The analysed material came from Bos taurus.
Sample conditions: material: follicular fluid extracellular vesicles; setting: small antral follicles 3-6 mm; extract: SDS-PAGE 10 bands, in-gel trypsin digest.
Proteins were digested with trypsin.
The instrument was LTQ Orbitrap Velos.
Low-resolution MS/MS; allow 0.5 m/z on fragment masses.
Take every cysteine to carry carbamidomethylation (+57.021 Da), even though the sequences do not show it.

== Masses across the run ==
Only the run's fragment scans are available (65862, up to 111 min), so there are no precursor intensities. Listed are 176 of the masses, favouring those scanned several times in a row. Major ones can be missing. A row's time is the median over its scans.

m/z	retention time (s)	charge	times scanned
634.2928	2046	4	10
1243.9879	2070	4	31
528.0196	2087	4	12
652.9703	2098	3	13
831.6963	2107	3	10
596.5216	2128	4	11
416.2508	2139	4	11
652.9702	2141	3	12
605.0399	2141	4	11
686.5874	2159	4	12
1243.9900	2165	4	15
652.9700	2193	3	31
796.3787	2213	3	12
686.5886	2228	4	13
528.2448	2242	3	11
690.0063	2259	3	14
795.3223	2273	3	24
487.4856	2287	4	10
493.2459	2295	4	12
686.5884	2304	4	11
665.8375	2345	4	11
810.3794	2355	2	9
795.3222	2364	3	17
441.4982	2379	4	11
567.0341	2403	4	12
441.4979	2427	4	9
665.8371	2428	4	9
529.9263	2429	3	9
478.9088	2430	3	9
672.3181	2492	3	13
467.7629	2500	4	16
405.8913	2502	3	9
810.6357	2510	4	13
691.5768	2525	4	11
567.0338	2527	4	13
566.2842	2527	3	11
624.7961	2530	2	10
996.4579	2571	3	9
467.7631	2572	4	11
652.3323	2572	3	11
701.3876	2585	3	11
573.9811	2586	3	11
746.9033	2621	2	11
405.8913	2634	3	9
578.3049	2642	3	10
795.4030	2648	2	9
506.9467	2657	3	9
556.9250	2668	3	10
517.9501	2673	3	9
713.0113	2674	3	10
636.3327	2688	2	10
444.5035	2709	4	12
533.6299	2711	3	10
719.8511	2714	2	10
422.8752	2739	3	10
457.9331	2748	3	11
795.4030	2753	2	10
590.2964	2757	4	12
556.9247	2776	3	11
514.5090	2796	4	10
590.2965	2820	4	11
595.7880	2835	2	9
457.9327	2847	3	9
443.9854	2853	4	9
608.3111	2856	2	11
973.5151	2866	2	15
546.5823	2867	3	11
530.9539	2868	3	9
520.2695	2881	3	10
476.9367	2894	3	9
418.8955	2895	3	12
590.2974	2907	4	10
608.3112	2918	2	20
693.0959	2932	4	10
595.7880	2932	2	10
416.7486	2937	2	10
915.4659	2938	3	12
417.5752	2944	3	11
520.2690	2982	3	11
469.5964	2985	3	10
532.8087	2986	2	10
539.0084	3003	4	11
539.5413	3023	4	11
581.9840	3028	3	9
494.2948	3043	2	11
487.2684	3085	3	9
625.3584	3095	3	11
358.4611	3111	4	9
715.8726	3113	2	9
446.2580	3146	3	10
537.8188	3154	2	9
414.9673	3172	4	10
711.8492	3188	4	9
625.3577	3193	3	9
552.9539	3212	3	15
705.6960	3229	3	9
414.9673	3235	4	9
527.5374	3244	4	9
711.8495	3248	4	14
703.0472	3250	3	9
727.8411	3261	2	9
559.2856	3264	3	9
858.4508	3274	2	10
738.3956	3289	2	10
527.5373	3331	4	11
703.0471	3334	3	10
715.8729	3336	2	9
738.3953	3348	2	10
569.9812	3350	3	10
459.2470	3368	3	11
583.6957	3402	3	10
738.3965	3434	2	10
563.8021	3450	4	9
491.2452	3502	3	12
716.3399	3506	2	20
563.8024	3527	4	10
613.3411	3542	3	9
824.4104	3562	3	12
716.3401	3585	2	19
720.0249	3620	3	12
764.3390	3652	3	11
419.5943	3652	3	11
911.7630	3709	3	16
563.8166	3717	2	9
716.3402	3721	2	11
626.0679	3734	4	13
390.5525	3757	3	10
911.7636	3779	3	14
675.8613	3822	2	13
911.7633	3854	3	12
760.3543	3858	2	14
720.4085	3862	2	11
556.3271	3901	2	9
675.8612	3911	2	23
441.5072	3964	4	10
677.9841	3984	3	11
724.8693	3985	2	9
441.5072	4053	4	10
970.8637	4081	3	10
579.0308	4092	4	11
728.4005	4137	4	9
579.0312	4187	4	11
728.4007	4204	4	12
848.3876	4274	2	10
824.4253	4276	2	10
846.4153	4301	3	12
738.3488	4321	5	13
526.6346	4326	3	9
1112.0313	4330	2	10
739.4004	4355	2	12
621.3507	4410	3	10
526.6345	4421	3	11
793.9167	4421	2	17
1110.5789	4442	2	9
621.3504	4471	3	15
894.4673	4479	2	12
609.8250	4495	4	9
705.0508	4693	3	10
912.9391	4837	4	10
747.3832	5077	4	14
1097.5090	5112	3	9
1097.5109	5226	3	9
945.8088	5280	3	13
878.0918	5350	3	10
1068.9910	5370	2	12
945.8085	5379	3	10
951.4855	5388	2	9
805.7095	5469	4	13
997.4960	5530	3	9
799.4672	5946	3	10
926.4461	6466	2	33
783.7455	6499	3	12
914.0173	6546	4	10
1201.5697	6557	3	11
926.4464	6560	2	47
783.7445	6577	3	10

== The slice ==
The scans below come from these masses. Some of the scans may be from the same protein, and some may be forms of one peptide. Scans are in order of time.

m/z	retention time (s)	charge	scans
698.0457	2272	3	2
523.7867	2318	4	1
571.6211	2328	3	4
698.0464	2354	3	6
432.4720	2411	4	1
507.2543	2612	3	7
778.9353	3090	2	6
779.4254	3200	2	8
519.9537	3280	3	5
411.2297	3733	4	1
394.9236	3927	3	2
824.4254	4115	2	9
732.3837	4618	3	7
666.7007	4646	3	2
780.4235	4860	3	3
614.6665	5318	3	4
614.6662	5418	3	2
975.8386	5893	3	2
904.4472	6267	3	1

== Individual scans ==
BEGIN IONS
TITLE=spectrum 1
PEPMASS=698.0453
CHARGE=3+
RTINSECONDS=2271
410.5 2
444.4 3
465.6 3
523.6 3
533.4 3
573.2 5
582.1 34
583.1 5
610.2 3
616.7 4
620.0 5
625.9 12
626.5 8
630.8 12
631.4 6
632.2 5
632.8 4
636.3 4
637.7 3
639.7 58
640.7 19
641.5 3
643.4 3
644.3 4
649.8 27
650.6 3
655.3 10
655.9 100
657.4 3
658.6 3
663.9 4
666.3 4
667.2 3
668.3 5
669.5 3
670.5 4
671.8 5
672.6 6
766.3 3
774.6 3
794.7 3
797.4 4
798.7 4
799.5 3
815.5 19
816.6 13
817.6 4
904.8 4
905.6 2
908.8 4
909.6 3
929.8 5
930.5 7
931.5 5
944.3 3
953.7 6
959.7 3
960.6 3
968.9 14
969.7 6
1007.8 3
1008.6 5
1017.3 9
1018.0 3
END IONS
Annotated peaks: y7 at 815.5; y8 +D at 930.5; y17(2+) at 968.9; b10(2+) at 582.1; b11(2+) +D at 639.7; b16(3+) at 625.9; b17(3+) +A at 649.8; b11-18(2+) or b11-17(2+) at 630.8; y7 iso1 at 816.6; y8 iso1 at 931.5
Peptide candidates:
#1 RPLRPQVVTDDNRTPEAK - 90%

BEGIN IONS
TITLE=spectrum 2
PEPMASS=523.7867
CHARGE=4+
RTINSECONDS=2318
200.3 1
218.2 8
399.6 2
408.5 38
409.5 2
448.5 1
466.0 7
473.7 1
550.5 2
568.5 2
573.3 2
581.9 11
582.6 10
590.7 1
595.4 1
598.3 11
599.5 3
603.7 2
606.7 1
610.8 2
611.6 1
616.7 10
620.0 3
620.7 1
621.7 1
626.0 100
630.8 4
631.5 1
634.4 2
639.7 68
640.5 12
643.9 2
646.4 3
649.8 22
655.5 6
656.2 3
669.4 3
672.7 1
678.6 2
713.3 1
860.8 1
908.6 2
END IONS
The same neutral mass as scan 1, in a different charge state. Shared peaks include that scan's b10(2+), b11(2+), b16(3+) and b17(3+).
Annotated peaks: y2 +AK at 218.2; y7(2+) at 408.5; y8(2+) +D at 466.0; y17(3+) at 646.4; b10(2+) at 581.9; b11(2+) +D at 639.7; b14(3+) +NRT at 550.5; b16(3+) +PE at 626.0; b17(3+) +A at 649.8
Peptide candidates:
#1 RPLRPQVVTDDNRTPEAK - 99%

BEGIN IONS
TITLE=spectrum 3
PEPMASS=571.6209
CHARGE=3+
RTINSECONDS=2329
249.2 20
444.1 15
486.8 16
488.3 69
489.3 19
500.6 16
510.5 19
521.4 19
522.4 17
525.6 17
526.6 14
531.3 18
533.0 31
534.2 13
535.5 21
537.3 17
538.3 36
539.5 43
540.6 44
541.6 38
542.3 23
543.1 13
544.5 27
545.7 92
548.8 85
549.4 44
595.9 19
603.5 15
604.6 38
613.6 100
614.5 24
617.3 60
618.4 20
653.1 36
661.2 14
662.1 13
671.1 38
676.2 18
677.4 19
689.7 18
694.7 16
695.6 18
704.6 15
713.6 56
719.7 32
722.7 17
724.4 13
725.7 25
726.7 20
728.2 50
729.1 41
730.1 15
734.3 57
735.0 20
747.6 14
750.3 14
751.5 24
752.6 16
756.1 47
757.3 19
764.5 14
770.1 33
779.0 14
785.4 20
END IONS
Annotated peaks: y9(2+) at 500.6; y10(2+) +P at 548.8; y11(2+) +E at 613.6; y12(2+) +D at 671.1; y13(2+) +D at 728.2; b4 at 488.3; b5 +E at 617.3; b7 +PA at 785.4; b13(2+) at 713.6; b14(2+) +I at 770.1; b4 iso1 at 489.3; b5 iso1 at 618.4
Peptide candidates:
#1 TRDDEPACGRPLGIR - 99%

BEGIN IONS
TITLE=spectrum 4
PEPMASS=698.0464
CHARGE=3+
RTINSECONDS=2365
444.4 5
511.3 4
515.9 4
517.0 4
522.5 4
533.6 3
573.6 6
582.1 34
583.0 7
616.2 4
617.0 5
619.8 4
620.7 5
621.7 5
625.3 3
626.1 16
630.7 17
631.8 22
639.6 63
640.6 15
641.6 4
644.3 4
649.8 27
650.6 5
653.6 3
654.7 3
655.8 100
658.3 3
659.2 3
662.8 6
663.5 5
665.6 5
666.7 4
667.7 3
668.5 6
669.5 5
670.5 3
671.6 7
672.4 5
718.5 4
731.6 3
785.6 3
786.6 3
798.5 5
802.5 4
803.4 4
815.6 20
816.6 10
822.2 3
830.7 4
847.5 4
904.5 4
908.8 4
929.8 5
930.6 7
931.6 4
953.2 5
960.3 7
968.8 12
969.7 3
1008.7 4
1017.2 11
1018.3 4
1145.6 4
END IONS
The same neutral mass as scan 2, at another charge. Recurring here: scan 2's b10(2+), b11(2+), b16(3+) and b17(3+).
Annotated peaks: y4 at 444.4; y7 +NRT at 815.6; y8 +D at 930.6; y17(2+) at 968.8; b7 at 847.5; b10(2+) +VTD at 582.1; b11(2+) +D at 639.6; b16(3+) at 626.1; b17(3+) +A at 649.8; b11-18(2+) or b11-17(2+) at 630.7; y7 iso1 at 816.6; y8 iso1 at 931.6
Peptide candidates:
#1 RPLRPQVVTDDNRTPEAK - 99%

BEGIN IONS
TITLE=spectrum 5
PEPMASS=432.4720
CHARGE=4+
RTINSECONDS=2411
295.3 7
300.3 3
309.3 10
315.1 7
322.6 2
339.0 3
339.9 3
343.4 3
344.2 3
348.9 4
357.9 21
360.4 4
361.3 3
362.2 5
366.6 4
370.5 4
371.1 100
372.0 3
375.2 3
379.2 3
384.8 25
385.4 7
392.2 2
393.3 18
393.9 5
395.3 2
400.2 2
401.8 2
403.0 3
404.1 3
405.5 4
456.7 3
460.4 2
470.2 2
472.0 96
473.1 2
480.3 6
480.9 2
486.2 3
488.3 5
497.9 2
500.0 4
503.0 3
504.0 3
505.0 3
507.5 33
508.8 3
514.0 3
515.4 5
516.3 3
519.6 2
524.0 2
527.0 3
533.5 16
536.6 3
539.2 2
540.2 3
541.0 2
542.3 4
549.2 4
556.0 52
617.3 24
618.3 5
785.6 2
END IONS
Annotated peaks: no assignments
Peptide candidates: unassigned

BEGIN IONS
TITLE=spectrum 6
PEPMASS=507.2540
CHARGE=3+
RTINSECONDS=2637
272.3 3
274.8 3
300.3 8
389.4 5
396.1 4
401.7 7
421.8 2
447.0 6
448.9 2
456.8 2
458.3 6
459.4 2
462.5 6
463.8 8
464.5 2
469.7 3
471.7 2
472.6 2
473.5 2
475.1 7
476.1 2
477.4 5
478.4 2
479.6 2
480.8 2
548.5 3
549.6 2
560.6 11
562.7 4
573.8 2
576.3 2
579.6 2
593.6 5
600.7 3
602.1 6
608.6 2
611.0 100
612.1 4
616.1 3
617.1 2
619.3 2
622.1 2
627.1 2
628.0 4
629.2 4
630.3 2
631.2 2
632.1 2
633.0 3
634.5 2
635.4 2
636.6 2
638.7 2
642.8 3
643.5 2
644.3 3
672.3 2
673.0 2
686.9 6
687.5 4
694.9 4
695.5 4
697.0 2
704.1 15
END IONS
Annotated peaks: y10(2+) at 560.6; y11(2+) +T at 611.0; y12(2+) +W at 704.1; b2 +IW at 300.3
Peptide candidates:
#1 IWTNIDNDGSKTR - 99%

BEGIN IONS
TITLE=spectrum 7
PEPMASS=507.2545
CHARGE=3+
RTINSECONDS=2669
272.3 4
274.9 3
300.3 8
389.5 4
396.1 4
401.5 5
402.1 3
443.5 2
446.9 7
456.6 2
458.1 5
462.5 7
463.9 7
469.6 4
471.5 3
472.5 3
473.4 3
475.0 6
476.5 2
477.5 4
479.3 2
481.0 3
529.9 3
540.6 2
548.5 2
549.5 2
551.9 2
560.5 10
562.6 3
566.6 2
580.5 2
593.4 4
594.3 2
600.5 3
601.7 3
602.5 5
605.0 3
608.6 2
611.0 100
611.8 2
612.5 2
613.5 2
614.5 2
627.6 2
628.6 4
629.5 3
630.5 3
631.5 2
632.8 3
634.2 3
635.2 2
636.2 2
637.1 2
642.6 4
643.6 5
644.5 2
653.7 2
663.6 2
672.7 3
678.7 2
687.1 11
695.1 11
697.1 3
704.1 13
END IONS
Same precursor as scan 6. Recurring here: that scan's b2, y10(2+), y11(2+) and y12(2+).
Annotated peaks: y5 at 548.5; y6 +D at 663.6; y10(2+) at 560.5; y11(2+) +T at 611.0; y12(2+) +W at 704.1; b2 +IW at 300.3; b3 +T at 401.5; b5 +NI at 628.6; y12-18(2+) at 695.1
Peptide candidates:
#1 IWTNIDNDGSKTR - 99%

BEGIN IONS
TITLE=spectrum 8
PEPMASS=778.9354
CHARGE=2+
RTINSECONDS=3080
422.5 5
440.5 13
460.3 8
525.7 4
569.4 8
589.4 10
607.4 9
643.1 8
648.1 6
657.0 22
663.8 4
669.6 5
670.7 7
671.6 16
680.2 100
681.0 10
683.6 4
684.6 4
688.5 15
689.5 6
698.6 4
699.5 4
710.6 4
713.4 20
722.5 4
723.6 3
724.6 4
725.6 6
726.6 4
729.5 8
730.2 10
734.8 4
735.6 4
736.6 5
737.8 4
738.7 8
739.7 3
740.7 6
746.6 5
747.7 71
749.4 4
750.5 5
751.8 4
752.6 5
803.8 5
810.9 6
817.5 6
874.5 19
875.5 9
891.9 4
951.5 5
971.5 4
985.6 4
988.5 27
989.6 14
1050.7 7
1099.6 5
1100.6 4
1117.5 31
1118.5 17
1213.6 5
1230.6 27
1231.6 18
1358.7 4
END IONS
Annotated peaks: y4 at 460.3; y5 +E at 589.4; y6 +V at 688.5; y7 +E at 817.5; y8 +G at 874.5; y9 +N at 988.5; y10 +E at 1117.5; y11 +L at 1230.6; y12 +K at 1358.7; y12(2+) at 680.2; y13(2+) +V at 729.5; b4 at 440.5; b5 +E at 569.4; b6 +N at 683.6; y9-17 at 971.5; y10-18 at 1099.6; y11-17 at 1213.6; b4-18 at 422.5; b7-18 at 722.5; b9-17 at 951.5; y6 iso1 at 689.5; y8 iso1 at 875.5; y9 iso1 at 989.6; y10 iso1 at 1118.5; y11 iso1 at 1231.6
Peptide candidates:
#1 VVKLENGEVETIAR - 99%

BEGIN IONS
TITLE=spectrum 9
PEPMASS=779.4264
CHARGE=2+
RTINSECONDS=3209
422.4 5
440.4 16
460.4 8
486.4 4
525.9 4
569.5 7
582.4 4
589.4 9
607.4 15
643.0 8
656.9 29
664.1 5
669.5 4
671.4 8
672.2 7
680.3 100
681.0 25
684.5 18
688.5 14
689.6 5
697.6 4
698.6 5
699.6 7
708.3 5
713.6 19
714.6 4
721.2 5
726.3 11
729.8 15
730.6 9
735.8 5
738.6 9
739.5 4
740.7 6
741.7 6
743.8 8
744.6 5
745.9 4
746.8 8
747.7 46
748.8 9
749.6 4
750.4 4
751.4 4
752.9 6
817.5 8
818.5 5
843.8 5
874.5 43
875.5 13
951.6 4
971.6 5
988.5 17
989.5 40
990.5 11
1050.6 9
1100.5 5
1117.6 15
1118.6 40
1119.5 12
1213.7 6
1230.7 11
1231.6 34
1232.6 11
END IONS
Relative to scan 8, the neutral mass is about 0.98 Da heavier. The peaks in common include scan 8's b4, b5, y4, y5, y6, y7, y8 and y12(2+).
Annotated peaks: y4 at 460.4; y5 +E at 589.4; y6 +V at 688.5; y7 +E at 817.5; y8 +G at 874.5; y9 +N[+0.9840] at 989.5; y10 +E at 1118.6; y11 +L at 1231.6; y12(2+) +K at 680.3; b4 at 440.4; b5 +E at 569.5; b6 +N[+0.9840] at 684.5; b12(2+) at 656.9; y9-18 at 971.6; y10-18 at 1100.5; y11-18 at 1213.7; y11-18(2+) at 607.4; b4-18 at 422.4; b9-18 at 951.6; y6-17 or y12-18(2+) at 671.4; y6 iso1 at 689.6; y7 iso1 at 818.5; y8 iso1 at 875.5; y9 iso1 at 990.5; y10 iso1 at 1119.5; y11 iso1 at 1232.6
Peptide candidates:
#1 VVKLEN[+0.9840]GEVETIAR - 98%

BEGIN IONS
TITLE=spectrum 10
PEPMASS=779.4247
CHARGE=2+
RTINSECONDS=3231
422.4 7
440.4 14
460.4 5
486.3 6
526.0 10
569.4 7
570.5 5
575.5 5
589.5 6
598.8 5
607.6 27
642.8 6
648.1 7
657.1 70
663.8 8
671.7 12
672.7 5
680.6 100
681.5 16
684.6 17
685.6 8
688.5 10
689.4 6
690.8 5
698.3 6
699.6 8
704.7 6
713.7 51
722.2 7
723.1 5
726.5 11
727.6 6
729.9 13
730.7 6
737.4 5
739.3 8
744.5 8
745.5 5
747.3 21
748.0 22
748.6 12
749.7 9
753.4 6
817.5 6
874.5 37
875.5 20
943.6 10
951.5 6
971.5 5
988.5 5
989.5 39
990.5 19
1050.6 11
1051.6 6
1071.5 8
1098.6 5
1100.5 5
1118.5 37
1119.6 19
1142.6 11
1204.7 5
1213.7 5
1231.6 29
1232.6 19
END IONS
The same precursor as scan 9 and at about the same time. Recurring here: that scan's y5, y6, y7, y8, y9, y10, y11 and y12(2+).
Annotated peaks: y4 at 460.4; y5 +E at 589.5; y6 +V at 688.5; y7 +E at 817.5; y8 +G at 874.5; y9 +N[+0.9840] at 989.5; y10 +E at 1118.5; y11 +L at 1231.6; y12(2+) +K at 680.6; y13(2+) +V at 729.9; b4 at 440.4; b5 +E at 569.4; b6 +N[+0.9840] at 684.6; b10 at 1098.6; b12(2+) +TI at 657.1; y9-18 at 971.5; y10-18 at 1100.5; y11-18 at 1213.7; b4-18 at 422.4; b9-18 at 951.5; b6 iso1 at 685.6; y6 iso1 at 689.4; y8 iso1 at 875.5; y9 iso1 at 990.5; y10 iso1 at 1119.6; y11 iso1 at 1232.6
Peptide candidates:
#1 VVKLEN[+0.9840]GEVETIAR - 99%

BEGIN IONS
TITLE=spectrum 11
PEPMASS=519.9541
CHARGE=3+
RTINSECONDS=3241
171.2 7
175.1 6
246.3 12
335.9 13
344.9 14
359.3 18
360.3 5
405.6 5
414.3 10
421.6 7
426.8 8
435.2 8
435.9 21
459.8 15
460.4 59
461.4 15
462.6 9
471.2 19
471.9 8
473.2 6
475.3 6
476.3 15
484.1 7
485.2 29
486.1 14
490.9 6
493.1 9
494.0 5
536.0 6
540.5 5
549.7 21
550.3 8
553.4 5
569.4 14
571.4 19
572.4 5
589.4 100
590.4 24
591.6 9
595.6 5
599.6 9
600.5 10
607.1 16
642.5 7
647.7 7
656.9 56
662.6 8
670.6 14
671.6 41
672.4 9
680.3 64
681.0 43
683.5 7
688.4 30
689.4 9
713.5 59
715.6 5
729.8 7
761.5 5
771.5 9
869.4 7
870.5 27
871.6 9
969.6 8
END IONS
The same neutral mass as scan 9, in a different charge state. Shared peaks include scan 9's b5, b12(2+), y4, y5, y6 and y12(2+).
Annotated peaks: y1 +R at 175.1; y2 +A at 246.3; y3 +I at 359.3; y4 +T at 460.4; y5 +E at 589.4; y6 +V at 688.4; y6(2+) at 344.9; y12(2+) at 680.3; y13(2+) +V at 729.8; b5 at 569.4; b8 +N[+0.9840]GE at 870.5; b8(2+) at 435.9; b9 +V at 969.6; b9(2+) at 485.2; b10(2+) +E at 549.7; b11(2+) +T at 600.5; b12(2+) +I at 656.9; y5-18 at 571.4; b8-18(2+) at 426.8; b9-18(2+) at 476.3; b13-18(2+) at 683.5; a2 at 171.2; y3 iso1 at 360.3; y4 iso1 at 461.4; y5 iso1 at 590.4; y6 iso1 at 689.4; b8 iso1 at 871.6
Peptide candidates:
#1 VVKLEN[+0.9840]GEVETIAR - 85%
#2 something unlisted - 15%

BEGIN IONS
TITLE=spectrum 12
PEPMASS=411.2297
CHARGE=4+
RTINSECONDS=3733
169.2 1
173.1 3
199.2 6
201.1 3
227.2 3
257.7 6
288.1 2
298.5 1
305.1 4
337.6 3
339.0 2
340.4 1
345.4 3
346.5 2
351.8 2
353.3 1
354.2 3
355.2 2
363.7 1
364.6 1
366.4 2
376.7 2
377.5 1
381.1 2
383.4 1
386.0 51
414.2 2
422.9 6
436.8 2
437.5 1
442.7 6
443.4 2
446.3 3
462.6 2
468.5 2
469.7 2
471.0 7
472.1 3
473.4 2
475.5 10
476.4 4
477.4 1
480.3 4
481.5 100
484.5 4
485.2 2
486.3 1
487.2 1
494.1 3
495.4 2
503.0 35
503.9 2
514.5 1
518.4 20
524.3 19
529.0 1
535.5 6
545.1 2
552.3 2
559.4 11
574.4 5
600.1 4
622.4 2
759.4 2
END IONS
Annotated peaks: y4 at 473.4; y5 +T at 574.4; y7(2+) +PV at 386.0; y10(2+) +EWL at 600.1; y12(3+) +DK at 481.5; y13(3+) +E at 524.3; b2 +AE at 201.1; b7(2+) at 436.8; y12-18(3+) at 475.5; y13-18(3+) at 518.4
Peptide candidates:
#1 AEDKEWLPVTKLGR - 99%

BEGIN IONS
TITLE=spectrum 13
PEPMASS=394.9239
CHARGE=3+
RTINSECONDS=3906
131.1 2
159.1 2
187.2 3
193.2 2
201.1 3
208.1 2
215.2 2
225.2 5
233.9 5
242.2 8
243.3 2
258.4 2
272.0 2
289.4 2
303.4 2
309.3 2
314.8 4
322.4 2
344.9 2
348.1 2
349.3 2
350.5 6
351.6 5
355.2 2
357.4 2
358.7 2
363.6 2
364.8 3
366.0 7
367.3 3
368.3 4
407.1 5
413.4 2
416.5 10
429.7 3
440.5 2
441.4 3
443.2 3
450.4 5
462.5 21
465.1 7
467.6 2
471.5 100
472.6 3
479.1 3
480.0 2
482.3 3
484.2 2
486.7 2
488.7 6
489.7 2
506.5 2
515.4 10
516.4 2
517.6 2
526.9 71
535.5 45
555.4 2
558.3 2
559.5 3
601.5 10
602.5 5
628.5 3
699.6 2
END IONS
Annotated peaks: y2 +RK at 303.4; y3 +L at 416.5; y4 +V at 515.4; y5 +L at 628.5; y6 +A at 699.6; y6(2+) at 350.5; y8(2+) +EL at 471.5; y9(2+) +Q at 535.5; b2 +LQ at 242.2; y8-18(2+) at 462.5; y4 iso1 at 516.4
Peptide candidates:
#1 LQELALVLRK - 99%

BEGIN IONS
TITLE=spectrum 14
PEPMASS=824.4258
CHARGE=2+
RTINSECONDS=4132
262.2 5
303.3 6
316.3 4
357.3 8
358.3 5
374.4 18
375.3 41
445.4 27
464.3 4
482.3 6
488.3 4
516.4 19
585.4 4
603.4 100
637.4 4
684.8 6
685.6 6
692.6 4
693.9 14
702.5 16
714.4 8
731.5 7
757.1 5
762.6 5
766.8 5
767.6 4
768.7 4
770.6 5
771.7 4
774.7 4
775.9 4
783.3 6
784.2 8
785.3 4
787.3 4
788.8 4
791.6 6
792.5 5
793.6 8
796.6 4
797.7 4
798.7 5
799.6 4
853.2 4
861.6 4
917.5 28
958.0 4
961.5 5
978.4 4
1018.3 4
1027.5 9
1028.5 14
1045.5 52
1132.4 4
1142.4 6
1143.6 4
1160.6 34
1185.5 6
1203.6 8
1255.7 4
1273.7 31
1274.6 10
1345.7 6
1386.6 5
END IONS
Annotated peaks: y2 +QR at 303.3; y3 +A at 374.4; y4 +A at 445.4; y5 +A at 516.4; y7 +VS at 702.5; y9 +TN at 917.5; y10 +Q at 1045.5; y11 +D at 1160.6; y12 +L at 1273.7; y12(2+) at 637.4; y13(2+) +I at 693.9; b2 +NF at 262.2; b3 +I at 375.3; b4 +L at 488.3; b6 +DQ at 731.5; b11 at 1203.6; b13 +AA at 1345.7; y12-18 at 1255.7; b6-17 at 714.4; b11-18 at 1185.5; y6 or b5 at 603.4; b9-18 or y10-18 at 1027.5; b9-17 or y10-17 at 1028.5
Peptide candidates:
#1 NFILDQTNVSAAAQR - 99%

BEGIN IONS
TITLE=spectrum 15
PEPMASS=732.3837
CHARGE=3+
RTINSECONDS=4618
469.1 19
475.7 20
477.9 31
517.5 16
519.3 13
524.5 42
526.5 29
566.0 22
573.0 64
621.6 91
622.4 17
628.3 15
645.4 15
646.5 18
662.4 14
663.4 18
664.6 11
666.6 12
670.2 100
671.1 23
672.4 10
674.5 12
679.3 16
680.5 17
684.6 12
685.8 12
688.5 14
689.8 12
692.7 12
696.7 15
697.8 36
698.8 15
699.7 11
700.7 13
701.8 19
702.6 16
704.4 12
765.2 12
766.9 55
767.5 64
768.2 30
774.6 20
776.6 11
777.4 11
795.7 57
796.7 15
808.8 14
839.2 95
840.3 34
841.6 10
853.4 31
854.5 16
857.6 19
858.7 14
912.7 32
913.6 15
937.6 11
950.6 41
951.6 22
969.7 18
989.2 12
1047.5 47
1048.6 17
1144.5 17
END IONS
Annotated peaks: y7 at 853.4; y8 +P at 950.6; y9 +P at 1047.5; y9(2+) at 524.5; y10 +P at 1144.5; y10(2+) at 573.0; y11(2+) +P at 621.6; y12(2+) +P at 670.2; y14(2+) +PP at 766.9; y15(2+) +G at 795.7; y16(2+) +S at 839.2; y17(2+) +F at 912.7; y18(2+) +N at 969.7; b5 at 519.3; b9 at 857.6; b10(2+) +P at 477.9; b11(2+) +P at 526.5; y7 iso1 at 854.5; y8 iso1 at 951.6; y9 iso1 at 1048.6
Peptide candidates:
#1 SGLNFSGPPPPPPPPPHFLSR - 99%

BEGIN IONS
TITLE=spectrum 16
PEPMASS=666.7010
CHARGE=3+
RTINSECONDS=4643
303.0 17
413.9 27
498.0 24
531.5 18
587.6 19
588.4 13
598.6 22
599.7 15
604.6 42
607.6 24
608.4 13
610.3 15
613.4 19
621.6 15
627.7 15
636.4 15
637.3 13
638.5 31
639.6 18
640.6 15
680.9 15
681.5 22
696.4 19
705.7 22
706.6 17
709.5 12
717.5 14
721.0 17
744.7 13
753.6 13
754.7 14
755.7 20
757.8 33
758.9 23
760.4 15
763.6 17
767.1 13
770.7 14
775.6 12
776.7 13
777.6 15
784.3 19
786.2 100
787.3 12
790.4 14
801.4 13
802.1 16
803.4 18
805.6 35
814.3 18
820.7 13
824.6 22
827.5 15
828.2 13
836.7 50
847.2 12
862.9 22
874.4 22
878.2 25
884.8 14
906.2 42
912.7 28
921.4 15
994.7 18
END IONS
Annotated peaks: y5 at 604.6; y10(2+) at 531.5; y12(2+) +WI at 680.9; y14(2+) +PL at 786.2; y15(2+) +T at 836.7; b6 at 638.5; b7 +W at 824.6; b9 +IG at 994.7; b9(2+) at 498.0; b17(2+) at 912.7
Peptide candidates:
#1 GLRTPLWIGLASEEGSRR - 99%

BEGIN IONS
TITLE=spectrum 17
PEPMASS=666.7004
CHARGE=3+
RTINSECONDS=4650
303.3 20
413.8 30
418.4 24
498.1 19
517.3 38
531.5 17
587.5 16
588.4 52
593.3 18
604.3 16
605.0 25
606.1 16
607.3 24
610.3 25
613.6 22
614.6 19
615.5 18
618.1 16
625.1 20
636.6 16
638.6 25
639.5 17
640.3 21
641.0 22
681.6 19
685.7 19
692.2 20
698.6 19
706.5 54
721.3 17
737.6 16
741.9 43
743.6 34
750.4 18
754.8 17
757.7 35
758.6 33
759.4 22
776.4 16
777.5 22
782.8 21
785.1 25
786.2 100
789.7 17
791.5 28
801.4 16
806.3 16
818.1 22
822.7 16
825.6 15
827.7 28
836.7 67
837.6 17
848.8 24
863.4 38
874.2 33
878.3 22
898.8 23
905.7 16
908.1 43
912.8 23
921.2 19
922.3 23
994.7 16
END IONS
The same precursor as scan 16 and at about the same time. Recurring here: that scan's b9, b9(2+), b17(2+), y5, y10(2+), y14(2+) and y15(2+).
Annotated peaks: y3 +SRR at 418.4; y5 +EG at 604.3; y10(2+) at 531.5; y13(2+) +LWI at 737.6; y14(2+) +P at 786.2; y15(2+) +T at 836.7; b9 at 994.7; b9(2+) at 498.1; b17(2+) at 912.8
Peptide candidates:
#1 GLRTPLWIGLASEEGSRR - 99%

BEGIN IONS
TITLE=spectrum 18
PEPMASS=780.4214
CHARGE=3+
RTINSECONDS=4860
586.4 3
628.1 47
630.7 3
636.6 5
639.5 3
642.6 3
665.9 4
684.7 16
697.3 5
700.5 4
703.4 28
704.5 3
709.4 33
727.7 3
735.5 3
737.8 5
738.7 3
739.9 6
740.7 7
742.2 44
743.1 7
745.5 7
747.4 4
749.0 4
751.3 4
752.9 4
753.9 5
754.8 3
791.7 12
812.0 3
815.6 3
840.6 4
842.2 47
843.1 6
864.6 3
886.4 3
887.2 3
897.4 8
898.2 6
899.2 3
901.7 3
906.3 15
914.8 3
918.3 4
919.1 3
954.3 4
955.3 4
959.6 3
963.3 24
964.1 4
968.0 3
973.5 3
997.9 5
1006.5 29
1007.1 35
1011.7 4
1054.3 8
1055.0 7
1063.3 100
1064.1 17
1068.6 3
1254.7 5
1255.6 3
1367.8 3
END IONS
Annotated peaks: y6 at 700.5; y7 +D at 815.6; y11 at 1254.7; y11(2+) at 628.1; y12 +I at 1367.8; y12(2+) at 684.7; y13(2+) +D at 742.2; y14(2+) +V at 791.7; y15(2+) +T at 842.2; y16(2+) +Q at 906.3; y17(2+) +N at 963.3; y18(2+) +S at 1006.5; y19(2+) +L at 1063.3; y19(3+) at 709.4; y19-18(3+) or y19-17(3+) at 703.4; y11 iso1 at 1255.6
Peptide candidates:
#1 TILSNQTVDIPENVDINLKGR - 99%

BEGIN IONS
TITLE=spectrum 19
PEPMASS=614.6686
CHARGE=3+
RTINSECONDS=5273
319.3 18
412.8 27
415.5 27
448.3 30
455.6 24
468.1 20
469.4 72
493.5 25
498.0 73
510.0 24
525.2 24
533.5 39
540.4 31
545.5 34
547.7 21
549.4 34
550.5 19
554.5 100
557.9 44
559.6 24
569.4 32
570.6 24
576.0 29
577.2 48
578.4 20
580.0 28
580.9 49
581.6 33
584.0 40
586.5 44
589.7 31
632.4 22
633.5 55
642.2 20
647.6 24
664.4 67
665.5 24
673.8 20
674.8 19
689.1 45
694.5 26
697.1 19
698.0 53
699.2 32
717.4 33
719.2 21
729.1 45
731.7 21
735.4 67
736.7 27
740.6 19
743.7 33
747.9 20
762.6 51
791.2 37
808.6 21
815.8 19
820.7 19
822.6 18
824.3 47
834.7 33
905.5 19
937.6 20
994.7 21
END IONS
Against scan 17, the neutral mass is about 156.10 Da lighter. Recurring here: that scan's b9 and b9(2+). Shifted by that mass, divided by the ion's charge: scan 17's b17(2+) to 834.7 (b16(2+) here), y5 to 448.3 (y4 here).
Annotated peaks: y3 +GSR at 319.3; y4 +E at 448.3; y5 +E at 577.2; y6 +S at 664.4; y7 +A at 735.4; y9 +GL at 905.5; y10(2+) +I at 510.0; b5 at 525.2; b7 +LW at 824.3; b7(2+) at 412.8; b8 +I at 937.6; b8(2+) at 469.4; b9 +G at 994.7; b9(2+) at 498.0; b10(2+) +L at 554.5; b12(2+) +AS at 633.5; b13(2+) +E at 698.0; b14(2+) +E at 762.6; b15(2+) +G at 791.2; b16(2+) +S at 834.7; y5 iso1 at 578.4; y6 iso1 at 665.5
Peptide candidates:
#1 GLRTPLWIGLASEEGSR - 99%

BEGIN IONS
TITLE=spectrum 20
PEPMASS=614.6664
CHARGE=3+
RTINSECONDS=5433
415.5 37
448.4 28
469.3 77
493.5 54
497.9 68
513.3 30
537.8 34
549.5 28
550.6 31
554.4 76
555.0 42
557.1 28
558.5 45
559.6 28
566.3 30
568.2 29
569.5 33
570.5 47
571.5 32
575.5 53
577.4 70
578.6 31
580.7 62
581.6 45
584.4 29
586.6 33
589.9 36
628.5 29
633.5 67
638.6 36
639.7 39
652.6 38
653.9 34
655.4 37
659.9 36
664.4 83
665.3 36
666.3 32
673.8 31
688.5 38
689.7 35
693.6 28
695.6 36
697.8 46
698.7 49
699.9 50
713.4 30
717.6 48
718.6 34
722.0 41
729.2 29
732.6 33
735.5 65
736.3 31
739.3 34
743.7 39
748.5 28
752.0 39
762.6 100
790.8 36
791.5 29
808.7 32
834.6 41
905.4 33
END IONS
Same precursor as scan 19, but 3 min later. The peaks in common include scan 19's b12(2+), b14(2+), b16(2+), y4, y5, y6, y7 and y9.
Annotated peaks: y4 at 448.4; y5 +E at 577.4; y6 +S at 664.4; y7 +A at 735.5; y9 +GL at 905.4; b6 at 638.6; b9(2+) +WIG at 497.9; b10(2+) +L at 554.4; b11(2+) +A at 589.9; b12(2+) +S at 633.5; b14(2+) +EE at 762.6; b16(2+) +GS at 834.6; y6 iso1 at 665.3; y7 iso1 at 736.3
Peptide candidates:
#1 GLRTPLWIGLASEEGSR - 99%

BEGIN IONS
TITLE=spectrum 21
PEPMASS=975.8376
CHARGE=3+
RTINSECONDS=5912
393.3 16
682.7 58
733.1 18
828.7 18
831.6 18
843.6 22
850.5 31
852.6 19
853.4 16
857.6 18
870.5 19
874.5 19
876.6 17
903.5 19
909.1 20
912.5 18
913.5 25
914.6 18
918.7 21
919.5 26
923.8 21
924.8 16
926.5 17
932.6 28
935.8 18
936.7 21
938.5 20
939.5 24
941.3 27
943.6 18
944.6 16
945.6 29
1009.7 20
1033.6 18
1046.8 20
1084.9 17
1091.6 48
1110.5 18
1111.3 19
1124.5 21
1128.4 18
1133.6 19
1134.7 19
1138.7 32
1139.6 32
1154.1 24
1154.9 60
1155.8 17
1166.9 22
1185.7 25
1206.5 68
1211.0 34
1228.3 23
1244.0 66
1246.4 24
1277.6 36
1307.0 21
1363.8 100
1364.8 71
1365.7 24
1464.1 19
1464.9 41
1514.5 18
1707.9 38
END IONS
Annotated peaks: y7 at 852.6; y11 at 1363.8; y11(2+) at 682.7; y12 +T at 1464.9; y12(2+) at 733.1; y17(2+) at 1046.8; y18(2+) +K at 1110.5; y19(2+) +S at 1154.1; y20(2+) +I at 1211.0; y21(2+) +A at 1246.4; b11 at 1185.7; y23(3+) or b9-17 at 918.7; b9 or b17-18(2+) at 935.8; y11 iso1 at 1364.8
Peptide candidates:
#1 ATFDAISKTYSYLTPDLWKETVFTK - 99%

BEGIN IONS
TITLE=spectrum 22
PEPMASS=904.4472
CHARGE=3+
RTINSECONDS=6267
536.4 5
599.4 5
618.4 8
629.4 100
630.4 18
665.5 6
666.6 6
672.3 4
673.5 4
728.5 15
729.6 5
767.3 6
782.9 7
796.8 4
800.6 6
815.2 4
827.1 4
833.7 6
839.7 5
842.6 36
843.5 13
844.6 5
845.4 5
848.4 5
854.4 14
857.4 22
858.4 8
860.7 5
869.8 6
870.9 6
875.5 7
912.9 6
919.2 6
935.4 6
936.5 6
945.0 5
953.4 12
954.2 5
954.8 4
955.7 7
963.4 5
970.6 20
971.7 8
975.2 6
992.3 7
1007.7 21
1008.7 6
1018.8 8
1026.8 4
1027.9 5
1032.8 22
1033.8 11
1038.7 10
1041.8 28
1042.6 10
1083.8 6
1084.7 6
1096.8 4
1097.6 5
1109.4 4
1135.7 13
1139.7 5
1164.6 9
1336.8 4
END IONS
Annotated peaks: y5 at 629.4; y6 +V at 728.5; y7 +N[+0.9840] at 843.5; y18(2+) at 1097.6; b5 at 665.5; b7 +PI at 875.5; y5 iso1 at 630.4; y6 iso1 at 729.6; y7 iso1 at 844.6
Peptide candidates:
#1 EKPYFPIPEDYTFIQN[+0.9840]VPLEDR - 30%
#2 EKPYFPIPEDYTFIQNVPLEDR as its M+1 isotope - 25%
#3 EKPYFPIPEDYTFIQ[+0.9840]NVPLEDR - 20%
#4 something unlisted - 25%

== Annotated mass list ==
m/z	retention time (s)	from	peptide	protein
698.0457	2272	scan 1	RPLRPQVVTDDNRTPEAK	APMAP
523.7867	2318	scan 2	RPLRPQVVTDDNRTPEAK	APMAP
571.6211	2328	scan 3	TRDDEPACGRPLGIR	APMAP
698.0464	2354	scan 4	RPLRPQVVTDDNRTPEAK	APMAP
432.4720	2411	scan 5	unlabelled	-
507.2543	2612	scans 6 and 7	IWTNIDNDGSKTR	BSG
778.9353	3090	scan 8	VVKLENGEVETIAR	APMAP
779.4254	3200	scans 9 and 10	VVKLEN[+0.9840]GEVETIAR	APMAP
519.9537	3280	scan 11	VVKLEN[+0.9840]GEVETIAR	APMAP
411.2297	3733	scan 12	AEDKEWLPVTKLGR	RPS2
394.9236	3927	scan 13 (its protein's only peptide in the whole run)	LQELALVLRK	TMEM120A (rests on one peptide)
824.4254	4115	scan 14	NFILDQTNVSAAAQR	HNRNPU
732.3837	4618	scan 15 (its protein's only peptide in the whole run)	SGLNFSGPPPPPPPPPHFLSR	SMN1 (rests on one peptide)
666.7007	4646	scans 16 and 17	GLRTPLWIGLASEEGSRR	MRC2
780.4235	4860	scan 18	TILSNQTVDIPENVDINLKGR	RPL9
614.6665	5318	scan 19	GLRTPLWIGLASEEGSR	MRC2
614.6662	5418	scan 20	GLRTPLWIGLASEEGSR	MRC2
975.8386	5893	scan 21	ATFDAISKTYSYLTPDLWKETVFTK	RPS2
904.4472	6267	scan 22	EKPYFPIPEDYTFIQN[+0.9840]VPLEDR (only a guess)	HNRNPU, if the peptide is right

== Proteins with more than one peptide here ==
- Scans 1, 2, 3, 4, 8, 9, 10 and 11: 3 peptides of Adipocyte plasma membrane-associated protein (APMAP, Q3T0E5). These scans cover residues 11-28, 120-133 and 141-155 of its 412 residues.
- Scans 12 and 21: 2 peptides of Small ribosomal subunit protein uS5 (RPS2, O18789). These scans cover residues 55-68 and 239-263 of its 293 residues.
- Scans 16, 17, 19 and 20: 2 peptides of C-type mannose receptor 2 (MRC2, A0A3Q1M5H7). These scans cover residues 1177-1194 of its 1479 residues.